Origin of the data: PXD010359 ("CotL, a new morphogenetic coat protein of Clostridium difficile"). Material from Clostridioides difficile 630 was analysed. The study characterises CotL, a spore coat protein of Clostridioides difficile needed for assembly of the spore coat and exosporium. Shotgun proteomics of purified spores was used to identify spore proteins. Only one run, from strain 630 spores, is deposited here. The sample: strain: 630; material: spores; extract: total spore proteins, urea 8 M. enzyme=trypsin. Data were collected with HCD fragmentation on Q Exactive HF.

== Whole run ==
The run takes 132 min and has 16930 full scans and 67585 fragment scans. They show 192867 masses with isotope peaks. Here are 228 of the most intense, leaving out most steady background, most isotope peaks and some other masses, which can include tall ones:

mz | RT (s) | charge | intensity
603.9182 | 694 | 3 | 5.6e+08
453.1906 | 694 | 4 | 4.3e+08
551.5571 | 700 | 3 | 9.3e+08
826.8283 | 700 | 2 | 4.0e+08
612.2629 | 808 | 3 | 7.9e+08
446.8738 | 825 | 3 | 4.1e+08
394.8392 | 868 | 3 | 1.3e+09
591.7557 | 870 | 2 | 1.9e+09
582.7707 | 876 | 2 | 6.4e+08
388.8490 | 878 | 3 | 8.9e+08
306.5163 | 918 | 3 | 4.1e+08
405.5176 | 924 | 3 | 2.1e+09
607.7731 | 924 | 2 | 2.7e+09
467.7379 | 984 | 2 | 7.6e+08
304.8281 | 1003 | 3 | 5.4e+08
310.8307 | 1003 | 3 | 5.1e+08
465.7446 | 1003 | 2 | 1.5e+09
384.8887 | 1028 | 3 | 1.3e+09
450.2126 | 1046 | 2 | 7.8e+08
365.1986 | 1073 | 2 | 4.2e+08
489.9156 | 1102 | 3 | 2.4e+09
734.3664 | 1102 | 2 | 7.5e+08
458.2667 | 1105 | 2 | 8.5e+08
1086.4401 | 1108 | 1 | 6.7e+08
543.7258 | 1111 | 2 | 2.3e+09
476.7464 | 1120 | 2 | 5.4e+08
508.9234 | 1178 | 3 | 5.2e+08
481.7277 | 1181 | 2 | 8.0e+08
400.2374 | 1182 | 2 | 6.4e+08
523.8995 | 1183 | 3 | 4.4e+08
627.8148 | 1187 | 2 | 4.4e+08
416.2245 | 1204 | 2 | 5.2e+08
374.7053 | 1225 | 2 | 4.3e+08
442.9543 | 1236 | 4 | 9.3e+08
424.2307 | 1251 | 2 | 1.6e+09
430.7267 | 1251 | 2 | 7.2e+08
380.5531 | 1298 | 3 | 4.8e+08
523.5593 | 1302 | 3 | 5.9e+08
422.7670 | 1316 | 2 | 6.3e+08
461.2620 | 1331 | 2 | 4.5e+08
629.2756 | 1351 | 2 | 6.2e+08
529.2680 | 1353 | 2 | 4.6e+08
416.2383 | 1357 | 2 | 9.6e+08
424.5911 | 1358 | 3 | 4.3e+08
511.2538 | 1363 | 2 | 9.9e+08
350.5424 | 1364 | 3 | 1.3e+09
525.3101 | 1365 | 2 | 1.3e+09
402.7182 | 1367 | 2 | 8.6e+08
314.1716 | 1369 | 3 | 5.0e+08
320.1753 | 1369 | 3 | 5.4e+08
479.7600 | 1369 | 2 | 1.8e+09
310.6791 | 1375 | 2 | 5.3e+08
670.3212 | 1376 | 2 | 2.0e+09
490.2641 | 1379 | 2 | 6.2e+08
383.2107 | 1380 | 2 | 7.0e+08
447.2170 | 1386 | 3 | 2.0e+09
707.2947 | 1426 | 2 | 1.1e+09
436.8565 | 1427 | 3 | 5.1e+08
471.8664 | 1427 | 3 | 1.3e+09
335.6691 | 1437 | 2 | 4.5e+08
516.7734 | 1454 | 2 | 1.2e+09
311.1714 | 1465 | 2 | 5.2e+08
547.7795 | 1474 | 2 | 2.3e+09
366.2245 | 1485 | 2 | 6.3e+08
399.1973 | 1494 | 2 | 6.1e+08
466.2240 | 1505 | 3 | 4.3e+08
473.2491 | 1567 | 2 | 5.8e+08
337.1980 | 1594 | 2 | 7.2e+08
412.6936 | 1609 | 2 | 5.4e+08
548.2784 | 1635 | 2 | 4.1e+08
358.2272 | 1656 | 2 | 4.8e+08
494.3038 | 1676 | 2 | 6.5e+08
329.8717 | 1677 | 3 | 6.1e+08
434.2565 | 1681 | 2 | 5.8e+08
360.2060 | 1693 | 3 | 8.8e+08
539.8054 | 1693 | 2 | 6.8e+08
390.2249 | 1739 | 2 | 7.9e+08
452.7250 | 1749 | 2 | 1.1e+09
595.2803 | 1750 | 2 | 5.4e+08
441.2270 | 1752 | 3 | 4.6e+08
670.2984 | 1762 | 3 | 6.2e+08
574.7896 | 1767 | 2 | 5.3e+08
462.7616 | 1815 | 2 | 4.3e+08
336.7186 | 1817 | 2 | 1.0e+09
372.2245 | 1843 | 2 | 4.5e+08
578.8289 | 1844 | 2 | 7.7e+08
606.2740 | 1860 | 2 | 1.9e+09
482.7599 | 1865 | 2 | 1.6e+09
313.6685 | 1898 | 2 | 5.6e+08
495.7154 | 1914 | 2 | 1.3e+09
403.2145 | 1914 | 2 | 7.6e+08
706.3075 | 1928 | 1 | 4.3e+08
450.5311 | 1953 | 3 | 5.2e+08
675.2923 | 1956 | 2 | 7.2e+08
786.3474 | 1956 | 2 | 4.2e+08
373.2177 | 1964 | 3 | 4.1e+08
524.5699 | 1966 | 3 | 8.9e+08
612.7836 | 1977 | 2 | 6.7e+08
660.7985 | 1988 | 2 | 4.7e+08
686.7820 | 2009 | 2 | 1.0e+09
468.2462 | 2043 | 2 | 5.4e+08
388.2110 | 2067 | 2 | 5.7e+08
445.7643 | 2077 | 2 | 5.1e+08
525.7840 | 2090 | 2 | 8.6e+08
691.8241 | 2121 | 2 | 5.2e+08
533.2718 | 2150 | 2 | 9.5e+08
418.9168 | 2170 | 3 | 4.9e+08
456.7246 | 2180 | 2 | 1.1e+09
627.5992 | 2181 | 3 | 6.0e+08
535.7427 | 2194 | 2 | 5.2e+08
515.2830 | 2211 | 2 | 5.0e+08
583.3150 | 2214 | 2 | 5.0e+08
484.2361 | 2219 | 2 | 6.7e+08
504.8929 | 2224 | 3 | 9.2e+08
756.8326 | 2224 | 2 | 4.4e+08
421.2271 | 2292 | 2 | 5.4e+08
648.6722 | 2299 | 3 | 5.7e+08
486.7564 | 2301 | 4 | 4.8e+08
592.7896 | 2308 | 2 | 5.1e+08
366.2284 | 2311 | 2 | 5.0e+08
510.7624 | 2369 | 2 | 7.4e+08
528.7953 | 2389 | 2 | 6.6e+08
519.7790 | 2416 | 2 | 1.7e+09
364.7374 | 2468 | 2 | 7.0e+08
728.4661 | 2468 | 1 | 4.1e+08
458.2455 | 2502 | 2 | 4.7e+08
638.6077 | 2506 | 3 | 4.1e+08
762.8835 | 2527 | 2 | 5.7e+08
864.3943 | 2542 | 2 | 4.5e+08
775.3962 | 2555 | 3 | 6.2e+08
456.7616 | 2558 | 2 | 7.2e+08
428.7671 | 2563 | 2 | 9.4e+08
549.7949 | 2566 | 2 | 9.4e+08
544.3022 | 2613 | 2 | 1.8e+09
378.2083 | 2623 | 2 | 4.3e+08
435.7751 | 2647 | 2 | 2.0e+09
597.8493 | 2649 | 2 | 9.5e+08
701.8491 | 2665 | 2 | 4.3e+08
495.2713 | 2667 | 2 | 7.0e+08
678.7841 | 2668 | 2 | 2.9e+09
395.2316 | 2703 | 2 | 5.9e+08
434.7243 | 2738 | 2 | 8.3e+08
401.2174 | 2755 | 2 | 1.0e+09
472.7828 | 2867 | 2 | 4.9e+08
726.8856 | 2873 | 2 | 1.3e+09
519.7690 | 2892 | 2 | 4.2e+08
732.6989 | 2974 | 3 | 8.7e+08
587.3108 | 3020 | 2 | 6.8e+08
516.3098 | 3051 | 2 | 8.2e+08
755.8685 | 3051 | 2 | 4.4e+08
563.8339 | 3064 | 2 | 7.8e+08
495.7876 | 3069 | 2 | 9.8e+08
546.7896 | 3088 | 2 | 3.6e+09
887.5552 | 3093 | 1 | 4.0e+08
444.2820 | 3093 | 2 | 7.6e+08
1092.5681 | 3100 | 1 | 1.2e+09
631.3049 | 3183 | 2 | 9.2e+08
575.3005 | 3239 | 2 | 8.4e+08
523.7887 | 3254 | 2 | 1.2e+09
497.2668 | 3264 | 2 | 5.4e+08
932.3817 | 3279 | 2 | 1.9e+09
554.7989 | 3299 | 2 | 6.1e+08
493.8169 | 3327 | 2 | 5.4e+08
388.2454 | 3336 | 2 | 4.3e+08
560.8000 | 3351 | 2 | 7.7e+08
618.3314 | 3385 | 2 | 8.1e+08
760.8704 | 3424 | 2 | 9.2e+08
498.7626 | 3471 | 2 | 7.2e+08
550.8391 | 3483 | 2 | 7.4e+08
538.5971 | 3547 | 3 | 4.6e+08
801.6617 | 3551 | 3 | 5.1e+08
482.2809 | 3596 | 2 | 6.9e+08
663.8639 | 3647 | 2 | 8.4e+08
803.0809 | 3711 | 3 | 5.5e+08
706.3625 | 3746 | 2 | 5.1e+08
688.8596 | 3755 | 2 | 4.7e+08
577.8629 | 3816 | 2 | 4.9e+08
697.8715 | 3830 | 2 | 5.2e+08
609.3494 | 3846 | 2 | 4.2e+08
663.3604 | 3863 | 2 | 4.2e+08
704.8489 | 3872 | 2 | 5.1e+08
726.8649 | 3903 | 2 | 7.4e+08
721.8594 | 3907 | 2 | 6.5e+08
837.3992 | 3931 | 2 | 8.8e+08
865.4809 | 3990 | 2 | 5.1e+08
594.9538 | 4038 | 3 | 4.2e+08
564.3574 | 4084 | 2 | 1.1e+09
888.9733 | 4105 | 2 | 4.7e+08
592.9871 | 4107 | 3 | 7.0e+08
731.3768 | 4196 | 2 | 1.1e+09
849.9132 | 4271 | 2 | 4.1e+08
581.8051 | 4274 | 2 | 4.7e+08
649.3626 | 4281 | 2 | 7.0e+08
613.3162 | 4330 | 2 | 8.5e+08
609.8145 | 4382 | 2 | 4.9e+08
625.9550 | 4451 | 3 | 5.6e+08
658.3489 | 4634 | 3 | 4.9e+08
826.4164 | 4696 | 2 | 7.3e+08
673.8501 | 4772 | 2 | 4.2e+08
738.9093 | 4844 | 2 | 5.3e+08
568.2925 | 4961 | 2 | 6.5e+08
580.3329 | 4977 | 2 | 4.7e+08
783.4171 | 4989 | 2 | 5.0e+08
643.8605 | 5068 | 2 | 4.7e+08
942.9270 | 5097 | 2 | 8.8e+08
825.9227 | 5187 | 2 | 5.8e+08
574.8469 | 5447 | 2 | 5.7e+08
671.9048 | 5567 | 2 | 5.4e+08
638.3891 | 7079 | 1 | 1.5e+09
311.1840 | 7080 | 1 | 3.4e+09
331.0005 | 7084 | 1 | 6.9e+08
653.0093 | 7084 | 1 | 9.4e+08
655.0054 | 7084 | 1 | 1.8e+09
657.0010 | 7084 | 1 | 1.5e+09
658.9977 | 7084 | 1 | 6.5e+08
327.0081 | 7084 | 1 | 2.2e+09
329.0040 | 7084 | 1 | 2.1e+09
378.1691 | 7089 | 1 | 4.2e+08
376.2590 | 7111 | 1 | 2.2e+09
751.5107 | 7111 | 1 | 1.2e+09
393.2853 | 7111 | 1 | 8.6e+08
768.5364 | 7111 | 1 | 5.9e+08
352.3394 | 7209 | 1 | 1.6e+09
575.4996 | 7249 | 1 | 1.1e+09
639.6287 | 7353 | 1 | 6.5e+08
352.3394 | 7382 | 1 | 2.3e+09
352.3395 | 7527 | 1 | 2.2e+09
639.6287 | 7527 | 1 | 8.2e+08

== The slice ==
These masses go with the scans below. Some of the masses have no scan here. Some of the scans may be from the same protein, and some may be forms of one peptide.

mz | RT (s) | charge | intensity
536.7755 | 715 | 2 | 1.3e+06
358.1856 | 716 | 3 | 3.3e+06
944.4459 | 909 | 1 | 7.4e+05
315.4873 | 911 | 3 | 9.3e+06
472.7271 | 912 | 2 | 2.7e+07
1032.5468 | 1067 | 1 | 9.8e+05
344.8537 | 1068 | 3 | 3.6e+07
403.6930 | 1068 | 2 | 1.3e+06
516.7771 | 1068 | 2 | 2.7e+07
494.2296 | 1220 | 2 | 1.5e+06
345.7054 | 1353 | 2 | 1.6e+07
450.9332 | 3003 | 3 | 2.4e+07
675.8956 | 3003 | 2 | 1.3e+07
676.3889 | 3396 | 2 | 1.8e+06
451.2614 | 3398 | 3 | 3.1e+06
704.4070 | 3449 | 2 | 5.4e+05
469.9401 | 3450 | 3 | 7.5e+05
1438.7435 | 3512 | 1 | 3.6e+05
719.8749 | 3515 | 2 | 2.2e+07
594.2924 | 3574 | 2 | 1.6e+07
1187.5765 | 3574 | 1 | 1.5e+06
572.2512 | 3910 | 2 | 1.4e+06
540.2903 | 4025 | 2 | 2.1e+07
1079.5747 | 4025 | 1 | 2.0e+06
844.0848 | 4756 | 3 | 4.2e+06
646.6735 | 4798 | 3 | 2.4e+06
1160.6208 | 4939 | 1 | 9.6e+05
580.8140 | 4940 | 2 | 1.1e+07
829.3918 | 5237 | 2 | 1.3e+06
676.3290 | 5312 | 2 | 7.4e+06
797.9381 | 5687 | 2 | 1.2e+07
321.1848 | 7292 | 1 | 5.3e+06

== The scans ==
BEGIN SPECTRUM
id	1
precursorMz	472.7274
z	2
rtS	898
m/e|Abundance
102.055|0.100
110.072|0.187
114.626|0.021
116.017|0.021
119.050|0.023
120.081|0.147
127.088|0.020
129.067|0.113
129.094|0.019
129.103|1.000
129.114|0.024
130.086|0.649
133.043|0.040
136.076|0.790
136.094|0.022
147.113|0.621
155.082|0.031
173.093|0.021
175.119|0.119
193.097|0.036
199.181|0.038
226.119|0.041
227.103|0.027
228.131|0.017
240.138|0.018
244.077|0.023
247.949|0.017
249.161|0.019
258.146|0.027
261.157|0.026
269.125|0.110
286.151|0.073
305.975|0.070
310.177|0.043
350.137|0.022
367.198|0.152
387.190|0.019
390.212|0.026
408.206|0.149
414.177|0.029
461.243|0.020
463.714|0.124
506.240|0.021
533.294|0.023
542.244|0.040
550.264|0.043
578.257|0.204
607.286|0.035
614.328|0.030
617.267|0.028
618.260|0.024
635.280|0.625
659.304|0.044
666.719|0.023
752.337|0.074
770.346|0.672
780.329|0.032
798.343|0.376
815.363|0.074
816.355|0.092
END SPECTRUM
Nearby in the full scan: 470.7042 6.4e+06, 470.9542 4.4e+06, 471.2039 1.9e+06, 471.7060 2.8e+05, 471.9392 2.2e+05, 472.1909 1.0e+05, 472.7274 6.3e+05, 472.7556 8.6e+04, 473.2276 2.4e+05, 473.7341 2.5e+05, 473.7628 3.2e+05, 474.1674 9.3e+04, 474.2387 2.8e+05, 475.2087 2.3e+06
Plausible peptides:
* ERYEGYK: confident
Source protein: Pyruvate:ferredoxin oxidoreductase (pfo, Q183B6)
Peak assignments: 102.06 a1, 129.10 y1-H2O, 129.11 immonium R, 130.09 y1-NH3, 136.08 immonium Y, 147.11 y1, 269.13 b2-NH3, 286.15 b2, 310.18 y2, 350.14 int. YEG, 367.20 y3, 408.21 y6++, 506.24 int. RYEG, 550.26 a4, 578.26 b4, 607.29 a5, 617.27 b5-H2O, 635.28 b5, 659.30 y5, 770.35 a6, 780.33 b6-H2O, 798.34 b6

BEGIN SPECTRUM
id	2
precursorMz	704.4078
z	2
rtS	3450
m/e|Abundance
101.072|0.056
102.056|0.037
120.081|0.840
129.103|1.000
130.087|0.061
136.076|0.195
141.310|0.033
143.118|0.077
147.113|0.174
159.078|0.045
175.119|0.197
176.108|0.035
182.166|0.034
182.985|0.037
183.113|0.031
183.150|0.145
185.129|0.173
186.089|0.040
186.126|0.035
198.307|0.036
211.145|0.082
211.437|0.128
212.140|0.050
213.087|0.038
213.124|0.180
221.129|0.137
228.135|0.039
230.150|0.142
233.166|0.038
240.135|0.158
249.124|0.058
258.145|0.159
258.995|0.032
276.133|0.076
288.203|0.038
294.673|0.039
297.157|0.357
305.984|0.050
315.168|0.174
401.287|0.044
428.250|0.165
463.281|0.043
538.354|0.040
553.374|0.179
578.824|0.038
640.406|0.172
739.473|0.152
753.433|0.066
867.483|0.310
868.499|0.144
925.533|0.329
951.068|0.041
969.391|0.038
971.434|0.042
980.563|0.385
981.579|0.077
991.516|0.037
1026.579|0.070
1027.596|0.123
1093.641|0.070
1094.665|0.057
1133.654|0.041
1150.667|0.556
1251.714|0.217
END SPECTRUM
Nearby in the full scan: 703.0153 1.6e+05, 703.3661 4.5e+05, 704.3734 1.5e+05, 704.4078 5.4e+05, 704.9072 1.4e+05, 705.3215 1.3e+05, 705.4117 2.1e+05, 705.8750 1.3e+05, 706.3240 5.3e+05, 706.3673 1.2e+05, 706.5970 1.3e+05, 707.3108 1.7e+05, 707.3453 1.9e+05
Plausible peptides:
* (cam)-VTGLINNTHLIR: probable
Source protein: Atp/gtp-binding protein (CD630_01140, Q18CK2)
Peak assignments: 129.10 a1, 159.08 int. TG, 175.12 y1, 228.14 int. IN, 230.15 a2, 240.14 b2-H2O, 258.15 b2, 288.20 y2, 297.16 b3-H2O, 315.17 b3, 401.29 y3, 428.25 b4, 538.35 y4, 753.43 y6, 867.48 y7, 980.56 y8, 1093.64 y9, 1133.65 y10-NH3, 1150.67 y10, 1251.71 y11

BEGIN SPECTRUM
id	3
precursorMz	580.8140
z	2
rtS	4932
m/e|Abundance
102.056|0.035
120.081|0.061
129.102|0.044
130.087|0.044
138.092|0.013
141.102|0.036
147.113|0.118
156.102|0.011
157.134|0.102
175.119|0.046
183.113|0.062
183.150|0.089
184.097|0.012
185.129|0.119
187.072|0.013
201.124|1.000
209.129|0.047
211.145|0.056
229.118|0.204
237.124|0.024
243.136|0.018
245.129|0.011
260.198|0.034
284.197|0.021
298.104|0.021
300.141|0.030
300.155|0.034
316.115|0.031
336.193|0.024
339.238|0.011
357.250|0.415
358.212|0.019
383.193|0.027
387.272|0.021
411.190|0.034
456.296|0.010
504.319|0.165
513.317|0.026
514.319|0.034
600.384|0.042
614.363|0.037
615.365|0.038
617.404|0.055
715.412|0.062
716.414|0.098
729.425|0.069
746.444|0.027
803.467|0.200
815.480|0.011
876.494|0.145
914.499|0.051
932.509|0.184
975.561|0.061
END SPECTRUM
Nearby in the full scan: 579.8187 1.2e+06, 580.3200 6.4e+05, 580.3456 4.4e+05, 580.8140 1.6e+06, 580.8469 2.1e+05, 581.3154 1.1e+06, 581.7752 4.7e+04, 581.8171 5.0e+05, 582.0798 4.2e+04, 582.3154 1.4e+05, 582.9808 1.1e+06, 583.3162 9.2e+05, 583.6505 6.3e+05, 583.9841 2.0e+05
Plausible peptides:
* DLEGEIFPIK: confident
Source protein: Atp/gtp-binding protein (CD630_01140, Q18CK2)
Peak assignments: 102.06 immonium E, 120.08 immonium F, 129.10 y1-H2O, 130.09 y1-NH3, 147.11 y1, 183.15 int. PI-CO, 187.07 int. EG, 201.12 a2, 211.15 int. PI, 229.12 b2, 243.14 int. LE, 245.13 int. FP, 260.20 y2, 298.10 int. EGE-H2O, 300.16 int. LEG, 316.12 int. EGE, 339.24 y3-H2O, 357.25 y3, 358.21 int. IFP, 504.32 y4, 617.40 y5, 729.43 y6-NH3, 746.44 y6, 803.47 y7, 914.50 y8-H2O, 932.51 y8
Another precursor seems to contribute: ALVFENVLVR, charge 2, m/z 580.35; its peaks: 175.12 y1, 185.13 b2, 284.20 b3, 387.27 y3, 600.38 y5, 876.49 y7, 975.56 y8

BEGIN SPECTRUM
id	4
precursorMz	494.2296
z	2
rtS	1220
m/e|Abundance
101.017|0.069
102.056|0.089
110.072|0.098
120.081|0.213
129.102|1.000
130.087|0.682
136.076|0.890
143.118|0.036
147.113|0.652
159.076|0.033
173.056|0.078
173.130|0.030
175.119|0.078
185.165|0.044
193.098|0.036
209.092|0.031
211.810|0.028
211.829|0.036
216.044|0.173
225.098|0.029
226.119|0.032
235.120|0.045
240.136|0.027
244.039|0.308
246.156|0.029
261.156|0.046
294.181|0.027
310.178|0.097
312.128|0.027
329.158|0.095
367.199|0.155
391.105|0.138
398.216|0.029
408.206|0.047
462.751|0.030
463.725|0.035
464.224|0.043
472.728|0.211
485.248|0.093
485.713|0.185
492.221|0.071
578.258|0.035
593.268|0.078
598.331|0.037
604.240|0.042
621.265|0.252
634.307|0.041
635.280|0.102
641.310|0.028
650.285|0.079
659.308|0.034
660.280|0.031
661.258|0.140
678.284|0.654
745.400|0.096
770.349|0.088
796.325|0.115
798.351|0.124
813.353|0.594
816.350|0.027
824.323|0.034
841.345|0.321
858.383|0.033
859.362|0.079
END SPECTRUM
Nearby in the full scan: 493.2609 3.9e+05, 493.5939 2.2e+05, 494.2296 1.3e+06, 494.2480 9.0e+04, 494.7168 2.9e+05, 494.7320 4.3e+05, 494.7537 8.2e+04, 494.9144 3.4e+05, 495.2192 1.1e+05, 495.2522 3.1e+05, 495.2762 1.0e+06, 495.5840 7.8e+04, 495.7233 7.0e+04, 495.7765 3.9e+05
Compared with scan 1, this peptide measures about 43.00 Da heavier. Shared peaks include scan 1's y1, y2, y3, y5 and y6++. Shifted by that mass: that scan's b2 to 329.16, b4 to 621.27, b5 to 678.28, b6 to 841.35.
Plausible peptides:
* (carb)-ERYEGYK: likely
Source protein: Pyruvate:ferredoxin oxidoreductase (pfo, Q183B6), if the peptide is right
Peak assignments: 102.06 immonium E, 129.10 y1-H2O, 130.09 y1-NH3, 136.08 immonium Y, 147.11 y1, 173.06 b1, 310.18 y2, 312.13 b2-NH3, 329.16 b2, 367.20 y3, 408.21 y6++, 464.22 a3, 485.71 precursor-NH3++, 492.22 b3, 593.27 a4, 604.24 b4-NH3, 621.27 b4, 659.31 y5, 660.28 b5-H2O, 661.26 b5-NH3, 678.28 b5, 813.35 a6, 824.32 b6-NH3, 841.35 b6

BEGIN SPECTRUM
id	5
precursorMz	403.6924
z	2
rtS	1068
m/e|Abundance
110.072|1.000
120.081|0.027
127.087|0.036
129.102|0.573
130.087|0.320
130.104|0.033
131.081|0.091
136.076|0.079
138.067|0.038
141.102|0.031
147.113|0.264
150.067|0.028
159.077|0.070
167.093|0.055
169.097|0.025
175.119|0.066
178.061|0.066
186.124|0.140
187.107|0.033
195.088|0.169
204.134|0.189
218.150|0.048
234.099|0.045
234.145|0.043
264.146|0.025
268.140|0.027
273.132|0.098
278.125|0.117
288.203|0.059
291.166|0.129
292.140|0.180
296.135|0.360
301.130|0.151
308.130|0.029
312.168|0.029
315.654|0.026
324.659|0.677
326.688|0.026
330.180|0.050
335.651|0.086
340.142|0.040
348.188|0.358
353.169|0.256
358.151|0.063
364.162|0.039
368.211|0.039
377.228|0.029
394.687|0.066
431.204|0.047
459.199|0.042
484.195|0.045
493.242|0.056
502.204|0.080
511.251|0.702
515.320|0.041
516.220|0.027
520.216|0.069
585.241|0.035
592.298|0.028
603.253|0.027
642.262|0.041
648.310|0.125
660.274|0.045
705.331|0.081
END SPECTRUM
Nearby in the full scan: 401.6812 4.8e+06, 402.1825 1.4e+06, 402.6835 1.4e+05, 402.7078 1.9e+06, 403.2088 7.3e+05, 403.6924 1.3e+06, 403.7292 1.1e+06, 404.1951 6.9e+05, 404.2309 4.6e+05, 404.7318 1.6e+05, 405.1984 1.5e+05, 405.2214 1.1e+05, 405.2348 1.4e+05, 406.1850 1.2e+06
Plausible peptides:
* TGHYGSGK: confident
Source protein: Atp/gtp-binding protein (CD630_01140, Q18CK2)
Peak assignments: 110.07 immonium H, 129.10 y1-H2O, 130.09 y1-NH3, 130.10 y1-H2O isotope, 131.08 a2, 136.08 immonium Y, 147.11 y1, 159.08 b2, 167.09 int. GH-CO, 186.12 y2-H2O, 187.11 y2-NH3, 195.09 int. GH, 204.13 y2, 268.14 a3, 278.13 b3-H2O, 291.17 y3, 296.14 b3, 301.13 int. HY, 315.65 y6-H2O++, 324.66 y6++, 330.18 y4-H2O, 348.19 y4, 353.17 y7++, 358.15 int. GHY, 394.69 precursor-H2O++, 431.20 a4, 459.20 b4, 493.24 y5-H2O, 511.25 y5, 516.22 b5, 585.24 b6-H2O, 603.25 b6, 642.26 b7-H2O, 648.31 y6, 660.27 b7, 705.33 y7

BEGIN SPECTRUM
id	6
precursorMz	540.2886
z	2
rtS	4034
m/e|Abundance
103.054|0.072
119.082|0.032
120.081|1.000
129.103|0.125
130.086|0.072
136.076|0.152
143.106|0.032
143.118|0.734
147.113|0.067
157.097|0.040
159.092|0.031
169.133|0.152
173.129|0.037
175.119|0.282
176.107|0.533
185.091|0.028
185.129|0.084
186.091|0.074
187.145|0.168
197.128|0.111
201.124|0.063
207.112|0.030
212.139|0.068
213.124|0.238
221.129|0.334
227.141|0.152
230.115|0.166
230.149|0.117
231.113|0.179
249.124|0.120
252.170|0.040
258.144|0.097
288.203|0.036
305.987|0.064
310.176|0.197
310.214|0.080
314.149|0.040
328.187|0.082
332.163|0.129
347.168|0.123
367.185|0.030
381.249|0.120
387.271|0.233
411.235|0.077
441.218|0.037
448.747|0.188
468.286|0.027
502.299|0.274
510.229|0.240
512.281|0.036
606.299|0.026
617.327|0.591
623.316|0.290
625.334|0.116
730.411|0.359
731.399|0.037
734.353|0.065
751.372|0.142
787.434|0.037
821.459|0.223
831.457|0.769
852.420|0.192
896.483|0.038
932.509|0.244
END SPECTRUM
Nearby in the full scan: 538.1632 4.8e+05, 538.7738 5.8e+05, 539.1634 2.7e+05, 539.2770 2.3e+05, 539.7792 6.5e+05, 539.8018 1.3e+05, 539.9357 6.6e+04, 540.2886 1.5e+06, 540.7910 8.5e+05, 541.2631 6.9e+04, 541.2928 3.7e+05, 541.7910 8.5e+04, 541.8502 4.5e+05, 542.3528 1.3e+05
Plausible peptides:
* FTTIDDVLR: confident
Source protein: Atp/gtp-binding protein (CD630_01140, Q18CK2)
Peak assignments: 120.08 immonium F, 175.12 y1, 221.13 a2, 231.11 b2-H2O, 249.12 b2, 288.20 y2, 328.19 int. DVL, 332.16 b3-H2O, 387.27 y3, 502.30 y4, 617.33 y5, 730.41 y6, 831.46 y7, 932.51 y8

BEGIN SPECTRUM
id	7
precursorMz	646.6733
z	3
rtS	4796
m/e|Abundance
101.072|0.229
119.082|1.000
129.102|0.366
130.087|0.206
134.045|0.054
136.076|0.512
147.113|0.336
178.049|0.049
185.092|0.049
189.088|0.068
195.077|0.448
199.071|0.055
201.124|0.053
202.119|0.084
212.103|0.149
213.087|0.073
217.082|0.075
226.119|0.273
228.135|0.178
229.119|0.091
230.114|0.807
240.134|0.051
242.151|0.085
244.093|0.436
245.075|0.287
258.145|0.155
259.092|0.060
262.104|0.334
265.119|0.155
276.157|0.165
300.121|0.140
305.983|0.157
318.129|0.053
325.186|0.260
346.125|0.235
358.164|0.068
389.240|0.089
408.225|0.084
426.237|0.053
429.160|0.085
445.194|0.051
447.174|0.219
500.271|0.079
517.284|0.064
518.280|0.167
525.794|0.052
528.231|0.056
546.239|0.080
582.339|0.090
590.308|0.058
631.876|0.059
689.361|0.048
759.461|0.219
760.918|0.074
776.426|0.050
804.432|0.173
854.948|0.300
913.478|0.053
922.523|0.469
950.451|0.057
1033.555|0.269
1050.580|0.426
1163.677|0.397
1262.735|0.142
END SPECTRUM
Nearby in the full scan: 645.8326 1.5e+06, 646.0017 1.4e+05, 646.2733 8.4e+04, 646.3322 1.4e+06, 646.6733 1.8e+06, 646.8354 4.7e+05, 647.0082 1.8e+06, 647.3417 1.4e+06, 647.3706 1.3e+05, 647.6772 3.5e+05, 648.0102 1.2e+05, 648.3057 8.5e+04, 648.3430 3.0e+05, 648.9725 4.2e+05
Plausible peptides:
* TQTSEEVIQYIKEIEK: confident
Source protein: Atp/gtp-binding protein (CD630_01140, Q18CK2)
Peak assignments: 101.07 immonium Q, 129.10 y1-H2O, 130.09 y1-NH3, 136.08 immonium Y, 147.11 y1, 189.09 int. TS, 199.07 int. SE-H2O, 201.12 int. EV-CO, 202.12 a2, 212.10 b2-H2O, 213.09 b2-NH3, 217.08 int. SE, 229.12 int. EV, 230.11 b2, 242.15 int. IQ, 258.15 y2-H2O, 259.09 int. EE, 276.16 y2, 300.12 int. TSE-H2O, 318.13 int. TSE, 346.13 int. SEE, 358.16 int. EEV, 389.24 y3, 445.19 int. SEEV, 447.17 int. TSEE, 500.27 y4-H2O, 517.28 y8-NH3++, 518.28 y4, 525.79 y8++, 582.34 y9++, 631.88 y10++, 759.46 y6, 760.92 y12++, 804.43 y13++, 854.95 y14++, 922.52 y7, 1033.56 y8-NH3, 1050.58 y8, 1163.68 y9, 1262.74 y10

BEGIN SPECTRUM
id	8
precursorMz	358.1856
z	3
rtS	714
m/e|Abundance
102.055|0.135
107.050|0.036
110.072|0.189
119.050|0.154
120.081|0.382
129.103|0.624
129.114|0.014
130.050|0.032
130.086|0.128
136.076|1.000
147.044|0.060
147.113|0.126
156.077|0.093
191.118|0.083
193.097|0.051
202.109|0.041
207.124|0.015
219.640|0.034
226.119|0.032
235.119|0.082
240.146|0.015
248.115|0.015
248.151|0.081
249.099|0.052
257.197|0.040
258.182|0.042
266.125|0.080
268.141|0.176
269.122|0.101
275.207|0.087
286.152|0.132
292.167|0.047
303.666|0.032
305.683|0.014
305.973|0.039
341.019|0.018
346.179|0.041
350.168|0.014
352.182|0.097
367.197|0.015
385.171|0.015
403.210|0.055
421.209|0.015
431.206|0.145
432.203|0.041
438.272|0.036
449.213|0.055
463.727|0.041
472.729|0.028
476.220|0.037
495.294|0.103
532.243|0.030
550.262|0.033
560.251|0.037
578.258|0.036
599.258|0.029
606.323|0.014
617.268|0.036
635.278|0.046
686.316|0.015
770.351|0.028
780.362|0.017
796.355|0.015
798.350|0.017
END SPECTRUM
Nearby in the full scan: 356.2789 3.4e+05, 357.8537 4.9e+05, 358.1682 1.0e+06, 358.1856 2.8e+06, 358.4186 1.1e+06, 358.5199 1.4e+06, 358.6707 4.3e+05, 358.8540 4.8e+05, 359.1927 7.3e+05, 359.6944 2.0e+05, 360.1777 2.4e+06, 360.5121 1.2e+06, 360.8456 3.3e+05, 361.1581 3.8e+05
Compared with scan 1, the neutral mass is about 128.09 Da heavier. The peaks in common include scan 1's b2, b4, b5, b6 and y1. Moved by the same mass: scan 1's y2 to 438.27 (y3 here), y3 to 495.29 (y4 here).
Plausible peptides:
* ERYEGYKK: confident
Source protein: Pyruvate:ferredoxin oxidoreductase (pfo, Q183B6)
Peak assignments: 102.06 a1, 129.10 y1-H2O, 129.11 immonium R, 130.09 y1-NH3, 136.08 immonium Y, 147.11 y1, 219.64 y3++, 248.15 y4++, 257.20 y2-H2O, 258.18 y2-NH3, 268.14 b2-H2O, 269.12 b2-NH3, 275.21 y2, 286.15 b2, 292.17 int. YK, 303.67 y5-H2O++, 352.18 precursor-H2O+++, 431.21 b3-H2O, 438.27 y3, 449.21 b3, 463.73 b7++, 495.29 y4, 550.26 a4, 560.25 b4-H2O, 578.26 b4, 606.32 y5-H2O, 617.27 b5-H2O, 635.28 b5, 770.35 a6, 798.35 b6

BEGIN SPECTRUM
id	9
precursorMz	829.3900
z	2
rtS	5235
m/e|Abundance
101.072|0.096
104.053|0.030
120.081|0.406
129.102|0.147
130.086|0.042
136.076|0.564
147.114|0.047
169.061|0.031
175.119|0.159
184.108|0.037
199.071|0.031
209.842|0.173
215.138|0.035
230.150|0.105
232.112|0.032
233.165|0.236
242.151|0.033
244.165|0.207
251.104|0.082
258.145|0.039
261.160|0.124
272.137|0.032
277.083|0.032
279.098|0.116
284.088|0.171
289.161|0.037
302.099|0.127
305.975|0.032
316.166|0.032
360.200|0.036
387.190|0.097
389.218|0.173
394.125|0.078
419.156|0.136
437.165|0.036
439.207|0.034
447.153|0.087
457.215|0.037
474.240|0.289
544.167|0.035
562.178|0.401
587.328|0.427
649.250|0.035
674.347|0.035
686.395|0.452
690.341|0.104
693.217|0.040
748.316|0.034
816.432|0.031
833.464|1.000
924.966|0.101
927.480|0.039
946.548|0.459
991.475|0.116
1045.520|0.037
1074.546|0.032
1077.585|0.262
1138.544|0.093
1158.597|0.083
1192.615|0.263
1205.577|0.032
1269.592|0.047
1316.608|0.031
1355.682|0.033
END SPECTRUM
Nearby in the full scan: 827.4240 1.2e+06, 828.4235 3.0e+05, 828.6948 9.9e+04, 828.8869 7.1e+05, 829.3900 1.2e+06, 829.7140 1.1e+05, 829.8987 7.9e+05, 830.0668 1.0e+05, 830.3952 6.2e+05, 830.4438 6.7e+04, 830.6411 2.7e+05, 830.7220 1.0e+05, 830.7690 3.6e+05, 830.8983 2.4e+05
Plausible peptides:
* EGDYDMLFVINANR via the M+1 peak: confident
Source protein: Atp/gtp-binding protein (CD630_01140, Q18CK2)
Peak assignments: 104.05 immonium M, 120.08 immonium F, 136.08 immonium Y, 169.06 b2-H2O, 175.12 y1, 233.17 int. LF-CO, 251.10 int. DY-CO, 261.16 int. LF, 272.14 y2-NH3, 279.10 int. DY, 284.09 b3-H2O, 289.16 y2, 302.10 b3, 360.20 y3, 394.13 int. DYD, 447.15 b4-H2O, 457.22 y4-NH3, 474.24 y4, 562.18 b5-H2O, 587.33 y5, 686.40 y6, 693.22 b6-H2O, 816.43 y7-NH3, 833.46 y7, 946.55 y8, 1077.59 y9, 1192.62 y10, 1355.68 y11

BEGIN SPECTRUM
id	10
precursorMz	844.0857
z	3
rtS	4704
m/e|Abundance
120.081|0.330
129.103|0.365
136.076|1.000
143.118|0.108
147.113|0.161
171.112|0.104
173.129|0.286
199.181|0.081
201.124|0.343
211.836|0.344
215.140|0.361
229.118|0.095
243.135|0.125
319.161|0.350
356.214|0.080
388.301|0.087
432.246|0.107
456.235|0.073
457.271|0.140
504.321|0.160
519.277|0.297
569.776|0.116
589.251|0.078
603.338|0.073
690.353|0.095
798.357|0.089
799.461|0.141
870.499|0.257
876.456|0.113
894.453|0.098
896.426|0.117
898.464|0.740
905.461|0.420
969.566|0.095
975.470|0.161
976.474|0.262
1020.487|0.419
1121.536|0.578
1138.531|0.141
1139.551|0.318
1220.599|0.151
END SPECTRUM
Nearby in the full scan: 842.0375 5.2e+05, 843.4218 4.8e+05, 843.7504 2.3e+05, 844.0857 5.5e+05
Plausible peptides: not identified

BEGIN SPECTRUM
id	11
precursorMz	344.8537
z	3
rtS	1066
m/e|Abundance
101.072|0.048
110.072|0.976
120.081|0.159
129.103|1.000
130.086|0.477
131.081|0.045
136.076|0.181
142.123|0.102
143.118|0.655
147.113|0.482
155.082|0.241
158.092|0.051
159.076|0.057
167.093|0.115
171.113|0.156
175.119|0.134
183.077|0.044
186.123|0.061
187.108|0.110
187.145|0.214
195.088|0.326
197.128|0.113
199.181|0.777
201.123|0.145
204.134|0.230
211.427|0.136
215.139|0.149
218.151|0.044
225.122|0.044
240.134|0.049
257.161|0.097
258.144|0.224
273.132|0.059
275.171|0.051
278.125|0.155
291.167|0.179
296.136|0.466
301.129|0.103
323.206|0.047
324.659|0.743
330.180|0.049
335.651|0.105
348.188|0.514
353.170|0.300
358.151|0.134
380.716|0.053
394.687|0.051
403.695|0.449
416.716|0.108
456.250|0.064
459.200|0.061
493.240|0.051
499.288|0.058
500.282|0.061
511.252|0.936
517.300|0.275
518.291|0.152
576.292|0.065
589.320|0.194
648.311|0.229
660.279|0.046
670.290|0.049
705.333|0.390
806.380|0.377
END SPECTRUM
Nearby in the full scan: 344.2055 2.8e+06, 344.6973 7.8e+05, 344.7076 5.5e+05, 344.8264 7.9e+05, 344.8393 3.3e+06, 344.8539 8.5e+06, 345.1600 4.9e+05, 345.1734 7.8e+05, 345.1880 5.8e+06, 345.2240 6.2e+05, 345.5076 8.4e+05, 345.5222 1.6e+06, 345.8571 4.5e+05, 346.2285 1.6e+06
Compared with scan 5, the neutral mass is about 226.17 Da heavier. The two peak together, so the shorter may have broken off the longer in the ion source. Recurring here: that scan's y2, y3, y4, y5, y6, y6++, y7 and y7++.
Plausible peptides:
* IITGHYGSGK: confident
Source protein: Atp/gtp-binding protein (CD630_01140, Q18CK2)
Peak assignments: 110.07 immonium H, 129.10 y1-H2O, 130.09 y1-NH3, 131.08 int. TG-CO, 136.08 immonium Y, 147.11 y1, 159.08 int. TG, 167.09 int. GH-CO, 186.12 y2-H2O, 187.11 y2-NH3, 187.15 int. IT-CO, 195.09 int. GH, 197.13 int. IT-H2O, 199.18 a2, 204.13 y2, 215.14 int. IT, 278.13 int. TGH-H2O, 291.17 y3, 296.14 int. TGH, 301.13 int. HY, 324.66 y6++, 330.18 y4-H2O, 348.19 y4, 353.17 y7++, 358.15 int. GHY, 394.69 y8-H2O++, 403.70 y8++, 459.20 int. TGHY, 493.24 y5-H2O, 511.25 y5, 648.31 y6, 705.33 y7, 806.38 y8

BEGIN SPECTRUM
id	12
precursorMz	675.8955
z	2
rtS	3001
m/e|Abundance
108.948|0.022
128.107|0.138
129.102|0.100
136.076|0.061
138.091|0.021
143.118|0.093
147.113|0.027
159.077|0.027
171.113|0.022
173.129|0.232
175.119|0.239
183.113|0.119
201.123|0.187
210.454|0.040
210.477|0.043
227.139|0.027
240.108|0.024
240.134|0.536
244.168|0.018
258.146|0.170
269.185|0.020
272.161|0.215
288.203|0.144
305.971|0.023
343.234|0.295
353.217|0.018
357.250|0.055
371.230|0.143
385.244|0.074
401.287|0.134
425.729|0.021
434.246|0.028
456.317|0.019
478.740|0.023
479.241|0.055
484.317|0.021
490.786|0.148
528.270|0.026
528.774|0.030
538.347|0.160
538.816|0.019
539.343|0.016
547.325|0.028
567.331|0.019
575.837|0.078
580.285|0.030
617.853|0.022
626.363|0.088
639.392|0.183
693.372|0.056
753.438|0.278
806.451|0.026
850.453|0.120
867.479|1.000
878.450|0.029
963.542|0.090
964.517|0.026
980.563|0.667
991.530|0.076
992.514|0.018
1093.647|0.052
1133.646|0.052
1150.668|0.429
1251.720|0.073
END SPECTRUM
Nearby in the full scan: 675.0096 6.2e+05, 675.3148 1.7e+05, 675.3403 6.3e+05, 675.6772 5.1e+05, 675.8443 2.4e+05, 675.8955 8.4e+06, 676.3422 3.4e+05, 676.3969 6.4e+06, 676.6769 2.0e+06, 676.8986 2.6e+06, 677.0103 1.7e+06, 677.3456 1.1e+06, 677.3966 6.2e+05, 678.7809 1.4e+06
Against scan 2, the neutral mass is about 57.02 Da lighter. Shared peaks include that scan's y3, y4, y6, y7, y8, y9, y10 and y11. Shifted by that mass: that scan's b2 to 201.12, b3 to 258.15, b4 to 371.23.
Plausible peptides:
* VTGLINNTHLIR: confident
Source protein: Atp/gtp-binding protein (CD630_01140, Q18CK2)
Peak assignments: 143.12 int. GL-CO, 159.08 int. TG, 171.11 int. GL, 173.13 a2, 175.12 y1, 183.11 b2-H2O, 201.12 b2, 240.13 b3-H2O, 258.15 b3, 272.16 int. TGL, 288.20 y2, 343.23 a4, 353.22 b4-H2O, 371.23 b4, 385.24 int. TGLI, 401.29 y3, 425.73 y7-NH3++, 434.25 y7++, 456.32 a5, 484.32 b5, 490.79 y8++, 538.35 y4, 538.82 y9-NH3++, 547.33 y9++, 567.33 y10-NH3++, 575.84 y10++, 617.85 y11-NH3++, 626.36 y11++, 639.39 y5, 753.44 y6, 850.45 y7-NH3, 867.48 y7, 963.54 y8-NH3, 980.56 y8, 1093.65 y9, 1133.65 y10-NH3, 1150.67 y10, 1251.72 y11

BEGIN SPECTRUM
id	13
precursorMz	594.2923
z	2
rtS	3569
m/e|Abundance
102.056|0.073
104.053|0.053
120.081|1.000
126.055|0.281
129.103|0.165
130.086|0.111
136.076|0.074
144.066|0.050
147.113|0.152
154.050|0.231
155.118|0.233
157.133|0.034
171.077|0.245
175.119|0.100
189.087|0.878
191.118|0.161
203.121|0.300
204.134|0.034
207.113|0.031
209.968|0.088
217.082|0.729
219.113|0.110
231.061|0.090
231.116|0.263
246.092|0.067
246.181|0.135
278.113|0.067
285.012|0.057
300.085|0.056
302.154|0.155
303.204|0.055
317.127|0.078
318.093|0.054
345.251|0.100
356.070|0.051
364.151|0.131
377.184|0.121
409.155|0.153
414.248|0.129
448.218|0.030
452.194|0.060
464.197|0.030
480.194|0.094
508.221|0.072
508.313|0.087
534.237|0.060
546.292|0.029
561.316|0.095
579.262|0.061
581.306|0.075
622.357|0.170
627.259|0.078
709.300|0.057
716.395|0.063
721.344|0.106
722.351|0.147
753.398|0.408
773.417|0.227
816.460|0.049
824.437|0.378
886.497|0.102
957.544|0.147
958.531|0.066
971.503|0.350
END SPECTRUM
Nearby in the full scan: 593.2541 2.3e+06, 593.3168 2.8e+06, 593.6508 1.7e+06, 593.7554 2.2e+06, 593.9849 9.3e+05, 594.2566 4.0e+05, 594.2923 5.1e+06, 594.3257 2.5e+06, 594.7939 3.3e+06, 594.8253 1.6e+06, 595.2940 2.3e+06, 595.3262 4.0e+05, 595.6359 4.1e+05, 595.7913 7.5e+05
Plausible peptides:
* SEFAMNYVVK: confident
Source protein: Atp/gtp-binding protein (CD630_01140, Q18CK2)
Peak assignments: 102.06 immonium E, 104.05 immonium M, 120.08 immonium F, 129.10 y1-H2O, 130.09 y1-NH3, 136.08 immonium Y, 147.11 y1, 189.09 a2, 191.12 int. FA-CO, 217.08 b2, 219.11 int. FA, 246.09 int. MN, 246.18 y2, 278.11 int. NY, 317.13 int. AMN, 345.25 y3, 364.15 b3, 377.18 int. NYV, 409.16 int. MNY, 464.20 int. FAMN, 480.19 int. AMNY, 508.22 int. MNYV, 508.31 y4, 622.36 y5, 753.40 y6, 824.44 y7, 971.50 y8

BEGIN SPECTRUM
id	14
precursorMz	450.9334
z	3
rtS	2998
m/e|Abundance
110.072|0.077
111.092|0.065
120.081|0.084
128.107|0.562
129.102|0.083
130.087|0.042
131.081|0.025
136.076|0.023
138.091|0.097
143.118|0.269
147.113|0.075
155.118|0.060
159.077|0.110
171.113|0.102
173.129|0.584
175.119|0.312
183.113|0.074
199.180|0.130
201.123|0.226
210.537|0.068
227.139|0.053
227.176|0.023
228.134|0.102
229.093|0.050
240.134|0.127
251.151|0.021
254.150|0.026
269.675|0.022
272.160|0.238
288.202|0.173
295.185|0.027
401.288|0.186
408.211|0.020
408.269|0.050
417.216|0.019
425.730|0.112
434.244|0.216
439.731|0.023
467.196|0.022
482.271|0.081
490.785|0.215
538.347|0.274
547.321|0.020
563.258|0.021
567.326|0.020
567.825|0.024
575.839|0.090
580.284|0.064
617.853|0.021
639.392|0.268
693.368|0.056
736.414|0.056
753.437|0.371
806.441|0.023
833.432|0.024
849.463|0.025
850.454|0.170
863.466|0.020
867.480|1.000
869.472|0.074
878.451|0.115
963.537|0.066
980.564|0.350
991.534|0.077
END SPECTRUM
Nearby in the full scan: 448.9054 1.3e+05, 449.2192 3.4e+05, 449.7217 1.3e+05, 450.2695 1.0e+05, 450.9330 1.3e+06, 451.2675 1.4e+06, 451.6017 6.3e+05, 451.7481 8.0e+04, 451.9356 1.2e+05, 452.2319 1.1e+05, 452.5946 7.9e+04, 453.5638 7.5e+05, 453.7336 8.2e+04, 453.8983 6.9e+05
Same neutral mass as scan 12, at another charge and at about the same time. The peaks in common include that scan's y4, y5, y6, y7, y7++, y8, y8++ and y10++.
Plausible peptides:
* VTGLINNTHLIR: confident
Source protein: Atp/gtp-binding protein (CD630_01140, Q18CK2)
Peak assignments: 110.07 immonium H, 131.08 int. TG-CO, 143.12 int. GL-CO, 159.08 int. TG, 171.11 int. GL, 173.13 a2, 175.12 y1, 183.11 b2-H2O, 199.18 int. LI-CO, 201.12 b2, 227.18 int. LI, 228.13 int. IN, 229.09 int. NN, 240.13 b3-H2O, 251.15 int. HL, 254.15 int. TGL-H2O, 269.68 y4++, 272.16 int. TGL, 288.20 y2, 401.29 y3, 425.73 y7-NH3++, 434.24 y7++, 482.27 y8-NH3++, 490.79 y8++, 538.35 y4, 567.33 y10-NH3++, 567.83 y10-NH3++ isotope, 575.84 y10++, 617.85 y11-NH3++, 639.39 y5, 736.41 y6-NH3, 753.44 y6, 849.46 y7-H2O, 850.45 y7-NH3, 867.48 y7, 963.54 y8-NH3, 980.56 y8

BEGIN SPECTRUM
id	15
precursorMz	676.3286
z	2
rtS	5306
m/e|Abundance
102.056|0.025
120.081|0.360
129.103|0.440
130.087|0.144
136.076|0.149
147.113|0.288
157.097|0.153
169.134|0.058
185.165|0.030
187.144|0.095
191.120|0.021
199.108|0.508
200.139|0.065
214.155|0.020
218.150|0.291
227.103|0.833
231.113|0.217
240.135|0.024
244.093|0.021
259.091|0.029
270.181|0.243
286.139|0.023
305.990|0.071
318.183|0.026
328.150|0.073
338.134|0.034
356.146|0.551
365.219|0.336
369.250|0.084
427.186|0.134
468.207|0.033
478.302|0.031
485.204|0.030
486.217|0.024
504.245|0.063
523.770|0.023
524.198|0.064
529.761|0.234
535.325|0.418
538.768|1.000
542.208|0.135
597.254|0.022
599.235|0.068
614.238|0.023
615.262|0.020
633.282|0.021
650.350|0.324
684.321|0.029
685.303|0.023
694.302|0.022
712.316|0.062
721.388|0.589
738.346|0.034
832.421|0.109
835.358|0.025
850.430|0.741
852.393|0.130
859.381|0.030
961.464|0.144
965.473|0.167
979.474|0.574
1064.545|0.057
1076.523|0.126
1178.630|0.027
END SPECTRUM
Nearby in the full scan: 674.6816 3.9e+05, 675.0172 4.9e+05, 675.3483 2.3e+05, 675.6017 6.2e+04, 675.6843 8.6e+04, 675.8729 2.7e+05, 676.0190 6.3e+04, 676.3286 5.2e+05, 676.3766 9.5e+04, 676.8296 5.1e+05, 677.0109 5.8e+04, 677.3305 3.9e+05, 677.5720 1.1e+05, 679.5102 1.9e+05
Plausible peptides:
* QFPEEADGLFAK: confident
Source protein: Pyruvate:ferredoxin oxidoreductase (pfo, Q183B6)
Peak assignments: 102.06 immonium E, 120.08 immonium F, 129.10 y1-H2O, 130.09 y1-NH3, 147.11 y1, 199.11 int. PE-CO, 200.14 y2-H2O, 218.15 y2, 227.10 int. PE, 244.09 int. ADG, 259.09 int. EE, 286.14 int. DGL, 318.18 int. GLF, 338.13 int. PEE-H2O, 356.15 int. PEE, 365.22 y3, 427.19 int. PEEA, 478.30 y4, 485.20 b4-NH3, 529.76 y10-H2O++, 535.33 y5, 538.77 y10++, 542.21 int. PEEAD, 599.24 int. PEEADG, 650.35 y6, 721.39 y7, 832.42 y8-H2O, 850.43 y8, 961.46 y9-H2O, 979.47 y9, 1076.52 y10

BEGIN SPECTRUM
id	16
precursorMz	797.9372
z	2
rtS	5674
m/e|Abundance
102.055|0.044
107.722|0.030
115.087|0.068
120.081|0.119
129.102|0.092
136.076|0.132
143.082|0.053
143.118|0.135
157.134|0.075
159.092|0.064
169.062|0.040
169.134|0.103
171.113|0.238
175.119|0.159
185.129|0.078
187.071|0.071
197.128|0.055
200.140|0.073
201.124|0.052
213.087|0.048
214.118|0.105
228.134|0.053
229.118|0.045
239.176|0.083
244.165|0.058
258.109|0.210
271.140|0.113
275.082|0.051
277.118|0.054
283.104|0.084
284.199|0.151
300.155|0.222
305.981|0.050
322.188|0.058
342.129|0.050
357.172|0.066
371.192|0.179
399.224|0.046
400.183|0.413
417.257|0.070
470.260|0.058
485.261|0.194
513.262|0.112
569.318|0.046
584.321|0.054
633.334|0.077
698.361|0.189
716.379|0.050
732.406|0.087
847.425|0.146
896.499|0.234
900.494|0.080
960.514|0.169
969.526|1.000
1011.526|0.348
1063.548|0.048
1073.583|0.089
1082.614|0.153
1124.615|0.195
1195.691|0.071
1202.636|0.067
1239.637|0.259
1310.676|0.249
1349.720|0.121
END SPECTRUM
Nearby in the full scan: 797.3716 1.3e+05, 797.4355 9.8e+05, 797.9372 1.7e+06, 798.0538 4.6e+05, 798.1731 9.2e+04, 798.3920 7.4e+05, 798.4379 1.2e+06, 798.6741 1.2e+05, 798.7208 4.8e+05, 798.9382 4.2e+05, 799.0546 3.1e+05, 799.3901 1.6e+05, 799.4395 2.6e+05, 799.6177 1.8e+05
Plausible peptides:
* VAIADLDVVNVYFR via the M+1 peak: confident
Source protein: Atp/gtp-binding protein (CD630_01140, Q18CK2)
Peak assignments: 120.08 immonium F, 136.08 immonium Y, 143.12 a2, 171.11 b2, 175.12 y1, 284.20 b3, 300.16 int. IAD, 322.19 y2, 371.19 int. AIAD, 470.26 b5, 584.32 y4, 1011.53 y8, 1124.62 y9, 1239.64 y10, 1310.68 y11

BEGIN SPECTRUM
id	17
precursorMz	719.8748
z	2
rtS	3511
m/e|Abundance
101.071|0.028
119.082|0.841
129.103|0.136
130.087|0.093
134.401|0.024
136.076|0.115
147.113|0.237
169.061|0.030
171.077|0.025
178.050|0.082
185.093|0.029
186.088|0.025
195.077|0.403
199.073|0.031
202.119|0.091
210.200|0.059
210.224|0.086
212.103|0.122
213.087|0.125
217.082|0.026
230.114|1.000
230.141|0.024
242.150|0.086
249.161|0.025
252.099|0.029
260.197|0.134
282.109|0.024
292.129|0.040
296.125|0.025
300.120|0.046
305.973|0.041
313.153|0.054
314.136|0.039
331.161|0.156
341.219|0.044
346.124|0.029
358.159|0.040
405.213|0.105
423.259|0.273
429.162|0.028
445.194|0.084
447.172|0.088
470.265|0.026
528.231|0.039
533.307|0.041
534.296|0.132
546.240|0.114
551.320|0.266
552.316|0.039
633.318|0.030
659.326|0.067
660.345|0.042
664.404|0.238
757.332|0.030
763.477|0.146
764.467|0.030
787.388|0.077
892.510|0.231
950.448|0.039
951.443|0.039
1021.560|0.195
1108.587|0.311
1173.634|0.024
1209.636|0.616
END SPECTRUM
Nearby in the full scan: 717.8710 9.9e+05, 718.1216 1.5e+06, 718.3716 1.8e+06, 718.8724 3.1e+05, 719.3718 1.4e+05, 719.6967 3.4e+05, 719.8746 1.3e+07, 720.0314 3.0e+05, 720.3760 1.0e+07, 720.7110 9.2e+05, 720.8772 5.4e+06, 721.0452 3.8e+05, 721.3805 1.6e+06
Compared with scan 7, the neutral mass is about 499.26 Da lighter. Recurring here: scan 7's b2 and y1. Shifted by that mass: scan 7's y6 to 260.20 (y2 here), y7 to 423.26 (y3 here), y8 to 551.32 (y4 here), y9 to 664.40 (y5 here), y10 to 763.48 (y6 here).
Plausible peptides:
* TQTSEEVIQYIK: confident
Source protein: Atp/gtp-binding protein (CD630_01140, Q18CK2)
Peak assignments: 101.07 immonium Q, 129.10 y1-H2O, 130.09 y1-NH3, 136.08 immonium Y, 147.11 y1, 199.07 int. SE-H2O, 202.12 a2, 212.10 b2-H2O, 213.09 b2-NH3, 217.08 int. SE, 230.11 b2, 242.15 int. IQ, 260.20 y2, 292.13 int. QY, 313.15 b3-H2O, 314.14 b3-NH3, 331.16 b3, 341.22 int. VIQ, 346.12 int. SEE, 358.16 int. EEV, 405.21 int. IQY, 423.26 y3, 445.19 int. SEEV, 447.17 int. TSEE, 533.31 y4-H2O, 534.30 y4-NH3, 551.32 y4, 660.35 y11-H2O++, 664.40 y5, 757.33 b7-H2O, 763.48 y6, 892.51 y7, 1021.56 y8, 1108.59 y9, 1209.64 y10

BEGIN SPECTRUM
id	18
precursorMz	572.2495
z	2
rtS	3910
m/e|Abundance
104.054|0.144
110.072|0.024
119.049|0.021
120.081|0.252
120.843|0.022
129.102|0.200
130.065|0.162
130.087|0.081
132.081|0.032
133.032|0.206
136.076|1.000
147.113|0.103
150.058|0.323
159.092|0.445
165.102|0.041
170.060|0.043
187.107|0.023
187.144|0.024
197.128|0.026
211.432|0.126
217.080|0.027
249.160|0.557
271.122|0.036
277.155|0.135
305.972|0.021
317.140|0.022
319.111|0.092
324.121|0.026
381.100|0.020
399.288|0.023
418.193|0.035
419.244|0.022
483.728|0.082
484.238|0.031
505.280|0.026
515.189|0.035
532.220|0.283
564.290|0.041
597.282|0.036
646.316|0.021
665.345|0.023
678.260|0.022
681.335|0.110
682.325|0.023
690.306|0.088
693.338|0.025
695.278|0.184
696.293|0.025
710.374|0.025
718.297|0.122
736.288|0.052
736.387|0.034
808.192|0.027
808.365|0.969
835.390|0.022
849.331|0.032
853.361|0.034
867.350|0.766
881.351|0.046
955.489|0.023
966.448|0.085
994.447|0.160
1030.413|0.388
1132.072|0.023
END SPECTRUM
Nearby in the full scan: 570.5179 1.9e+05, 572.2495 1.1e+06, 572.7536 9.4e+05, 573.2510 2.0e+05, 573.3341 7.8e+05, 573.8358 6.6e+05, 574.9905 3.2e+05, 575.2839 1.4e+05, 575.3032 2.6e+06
Plausible peptides:
* LYMREDWM: confident
Source protein: Atp/gtp-binding protein (CD630_01140, Q18CK2)
Peak assignments: 104.05 immonium M, 136.08 immonium Y, 150.06 y1, 159.09 immonium W, 249.16 a2, 277.16 b2, 532.22 int. MRED, 665.35 a5, 693.34 b5, 718.30 y5-H2O, 808.37 b6, 849.33 y6-H2O, 867.35 y6, 966.45 a7, 994.45 b7, 1030.41 y7

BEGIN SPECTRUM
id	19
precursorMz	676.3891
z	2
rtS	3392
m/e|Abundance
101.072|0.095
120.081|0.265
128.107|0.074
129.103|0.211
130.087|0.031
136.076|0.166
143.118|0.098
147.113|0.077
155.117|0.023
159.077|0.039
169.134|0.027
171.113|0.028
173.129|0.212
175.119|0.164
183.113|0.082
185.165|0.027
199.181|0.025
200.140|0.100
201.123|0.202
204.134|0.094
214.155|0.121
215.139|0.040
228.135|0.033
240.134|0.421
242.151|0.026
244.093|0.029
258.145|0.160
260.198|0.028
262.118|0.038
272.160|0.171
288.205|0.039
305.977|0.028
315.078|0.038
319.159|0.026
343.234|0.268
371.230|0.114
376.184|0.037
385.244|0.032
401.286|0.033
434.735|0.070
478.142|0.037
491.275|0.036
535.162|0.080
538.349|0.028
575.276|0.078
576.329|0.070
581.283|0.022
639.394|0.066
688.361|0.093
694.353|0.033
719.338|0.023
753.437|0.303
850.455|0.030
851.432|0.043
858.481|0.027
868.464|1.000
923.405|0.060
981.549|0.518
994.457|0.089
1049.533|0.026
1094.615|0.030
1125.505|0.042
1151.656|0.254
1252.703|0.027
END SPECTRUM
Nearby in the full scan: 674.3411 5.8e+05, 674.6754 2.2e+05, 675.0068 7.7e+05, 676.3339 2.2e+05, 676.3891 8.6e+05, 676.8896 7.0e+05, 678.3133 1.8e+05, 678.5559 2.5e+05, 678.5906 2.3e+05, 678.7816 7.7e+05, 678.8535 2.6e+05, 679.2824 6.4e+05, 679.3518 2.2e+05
Compared with scan 14, the neutral mass is about 0.99 Da heavier. Recurring here: scan 14's b2, y1, y2, y3, y4, y5 and y6. Moved by the same mass, divided by the ion's charge: scan 14's y7 to 868.46, y7++ to 434.74, y8 to 981.55, y8++ to 491.28, y10++ to 576.33.
Plausible peptides:
* VTGLIN(deam)NTHLIR: confident
Source protein: Atp/gtp-binding protein (CD630_01140, Q18CK2)
Peak assignments: 143.12 int. GL-CO, 159.08 int. TG, 171.11 int. GL, 173.13 a2, 175.12 y1, 183.11 b2-H2O, 201.12 b2, 240.13 b3-H2O, 258.15 b3, 272.16 int. TGL, 288.21 y2, 343.23 a4, 371.23 b4, 385.24 int. TGLI, 401.29 y3, 434.74 y7++, 491.28 y8++, 538.35 y4, 576.33 y10++, 639.39 y5, 753.44 y6, 850.46 y7-H2O, 851.43 y7-NH3, 868.46 y7, 981.55 y8, 1151.66 y10, 1252.70 y11

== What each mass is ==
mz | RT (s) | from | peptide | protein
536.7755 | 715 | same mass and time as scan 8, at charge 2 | ERYEGYKK | pfo
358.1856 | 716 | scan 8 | ERYEGYKK | pfo
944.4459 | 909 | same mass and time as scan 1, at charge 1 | ERYEGYK | pfo
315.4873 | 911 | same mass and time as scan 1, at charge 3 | ERYEGYK | pfo
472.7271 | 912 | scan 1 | ERYEGYK | pfo
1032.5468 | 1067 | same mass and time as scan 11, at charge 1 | IITGHYGSGK | Atp/gtp-binding protein (Q18CK2)
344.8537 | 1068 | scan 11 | IITGHYGSGK | Atp/gtp-binding protein (Q18CK2)
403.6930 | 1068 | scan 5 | TGHYGSGK | Atp/gtp-binding protein (Q18CK2)
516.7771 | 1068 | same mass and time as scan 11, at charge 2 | IITGHYGSGK | Atp/gtp-binding protein (Q18CK2)
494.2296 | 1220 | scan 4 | (carb)-ERYEGYK (uncertain) | pfo, if the peptide is right
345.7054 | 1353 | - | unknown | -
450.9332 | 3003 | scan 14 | VTGLINNTHLIR | Atp/gtp-binding protein (Q18CK2)
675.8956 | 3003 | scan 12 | VTGLINNTHLIR | Atp/gtp-binding protein (Q18CK2)
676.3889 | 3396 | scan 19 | VTGLIN(deam)NTHLIR | Atp/gtp-binding protein (Q18CK2)
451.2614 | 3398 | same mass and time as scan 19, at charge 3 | VTGLIN(deam)NTHLIR | Atp/gtp-binding protein (Q18CK2)
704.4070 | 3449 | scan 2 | (cam)-VTGLINNTHLIR | Atp/gtp-binding protein (Q18CK2)
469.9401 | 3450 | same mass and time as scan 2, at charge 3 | (cam)-VTGLINNTHLIR | Atp/gtp-binding protein (Q18CK2)
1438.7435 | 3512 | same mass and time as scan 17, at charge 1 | TQTSEEVIQYIK | Atp/gtp-binding protein (Q18CK2)
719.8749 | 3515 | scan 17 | TQTSEEVIQYIK | Atp/gtp-binding protein (Q18CK2)
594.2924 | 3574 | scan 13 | SEFAMNYVVK | Atp/gtp-binding protein (Q18CK2)
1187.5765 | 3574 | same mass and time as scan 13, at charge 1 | SEFAMNYVVK | Atp/gtp-binding protein (Q18CK2)
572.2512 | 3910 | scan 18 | LYMREDWM | Atp/gtp-binding protein (Q18CK2)
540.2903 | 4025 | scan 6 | FTTIDDVLR | Atp/gtp-binding protein (Q18CK2)
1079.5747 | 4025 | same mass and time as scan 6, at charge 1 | FTTIDDVLR | Atp/gtp-binding protein (Q18CK2)
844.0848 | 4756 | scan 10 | unknown | -
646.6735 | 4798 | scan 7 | TQTSEEVIQYIKEIEK | Atp/gtp-binding protein (Q18CK2)
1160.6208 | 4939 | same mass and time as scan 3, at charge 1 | DLEGEIFPIK | Atp/gtp-binding protein (Q18CK2)
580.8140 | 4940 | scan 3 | DLEGEIFPIK | Atp/gtp-binding protein (Q18CK2)
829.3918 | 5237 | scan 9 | EGDYDMLFVINANR via the M+1 peak | Atp/gtp-binding protein (Q18CK2)
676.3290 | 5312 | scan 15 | QFPEEADGLFAK | pfo
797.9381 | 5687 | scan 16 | VAIADLDVVNVYFR via the M+1 peak | Atp/gtp-binding protein (Q18CK2)
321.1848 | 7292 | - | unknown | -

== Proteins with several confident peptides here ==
- Scans 1, 8 and 15: 3 peptides of Pyruvate:ferredoxin oxidoreductase (pfo, Q183B6). These scans cover residues 1151-1162 and 1169-1176 of its 1179 residues. Scan 4 may belong here too.
- Scans 2, 3, 5, 6, 7, 9, 11, 12, 13, 14, 16, 17, 18 and 19: 11 peptides of Atp/gtp-binding protein (CD630_01140, Q18CK2). These scans cover residues 10-29, 38-51, 119-132, 135-150, 156-176 and 208-225 of its 225 residues.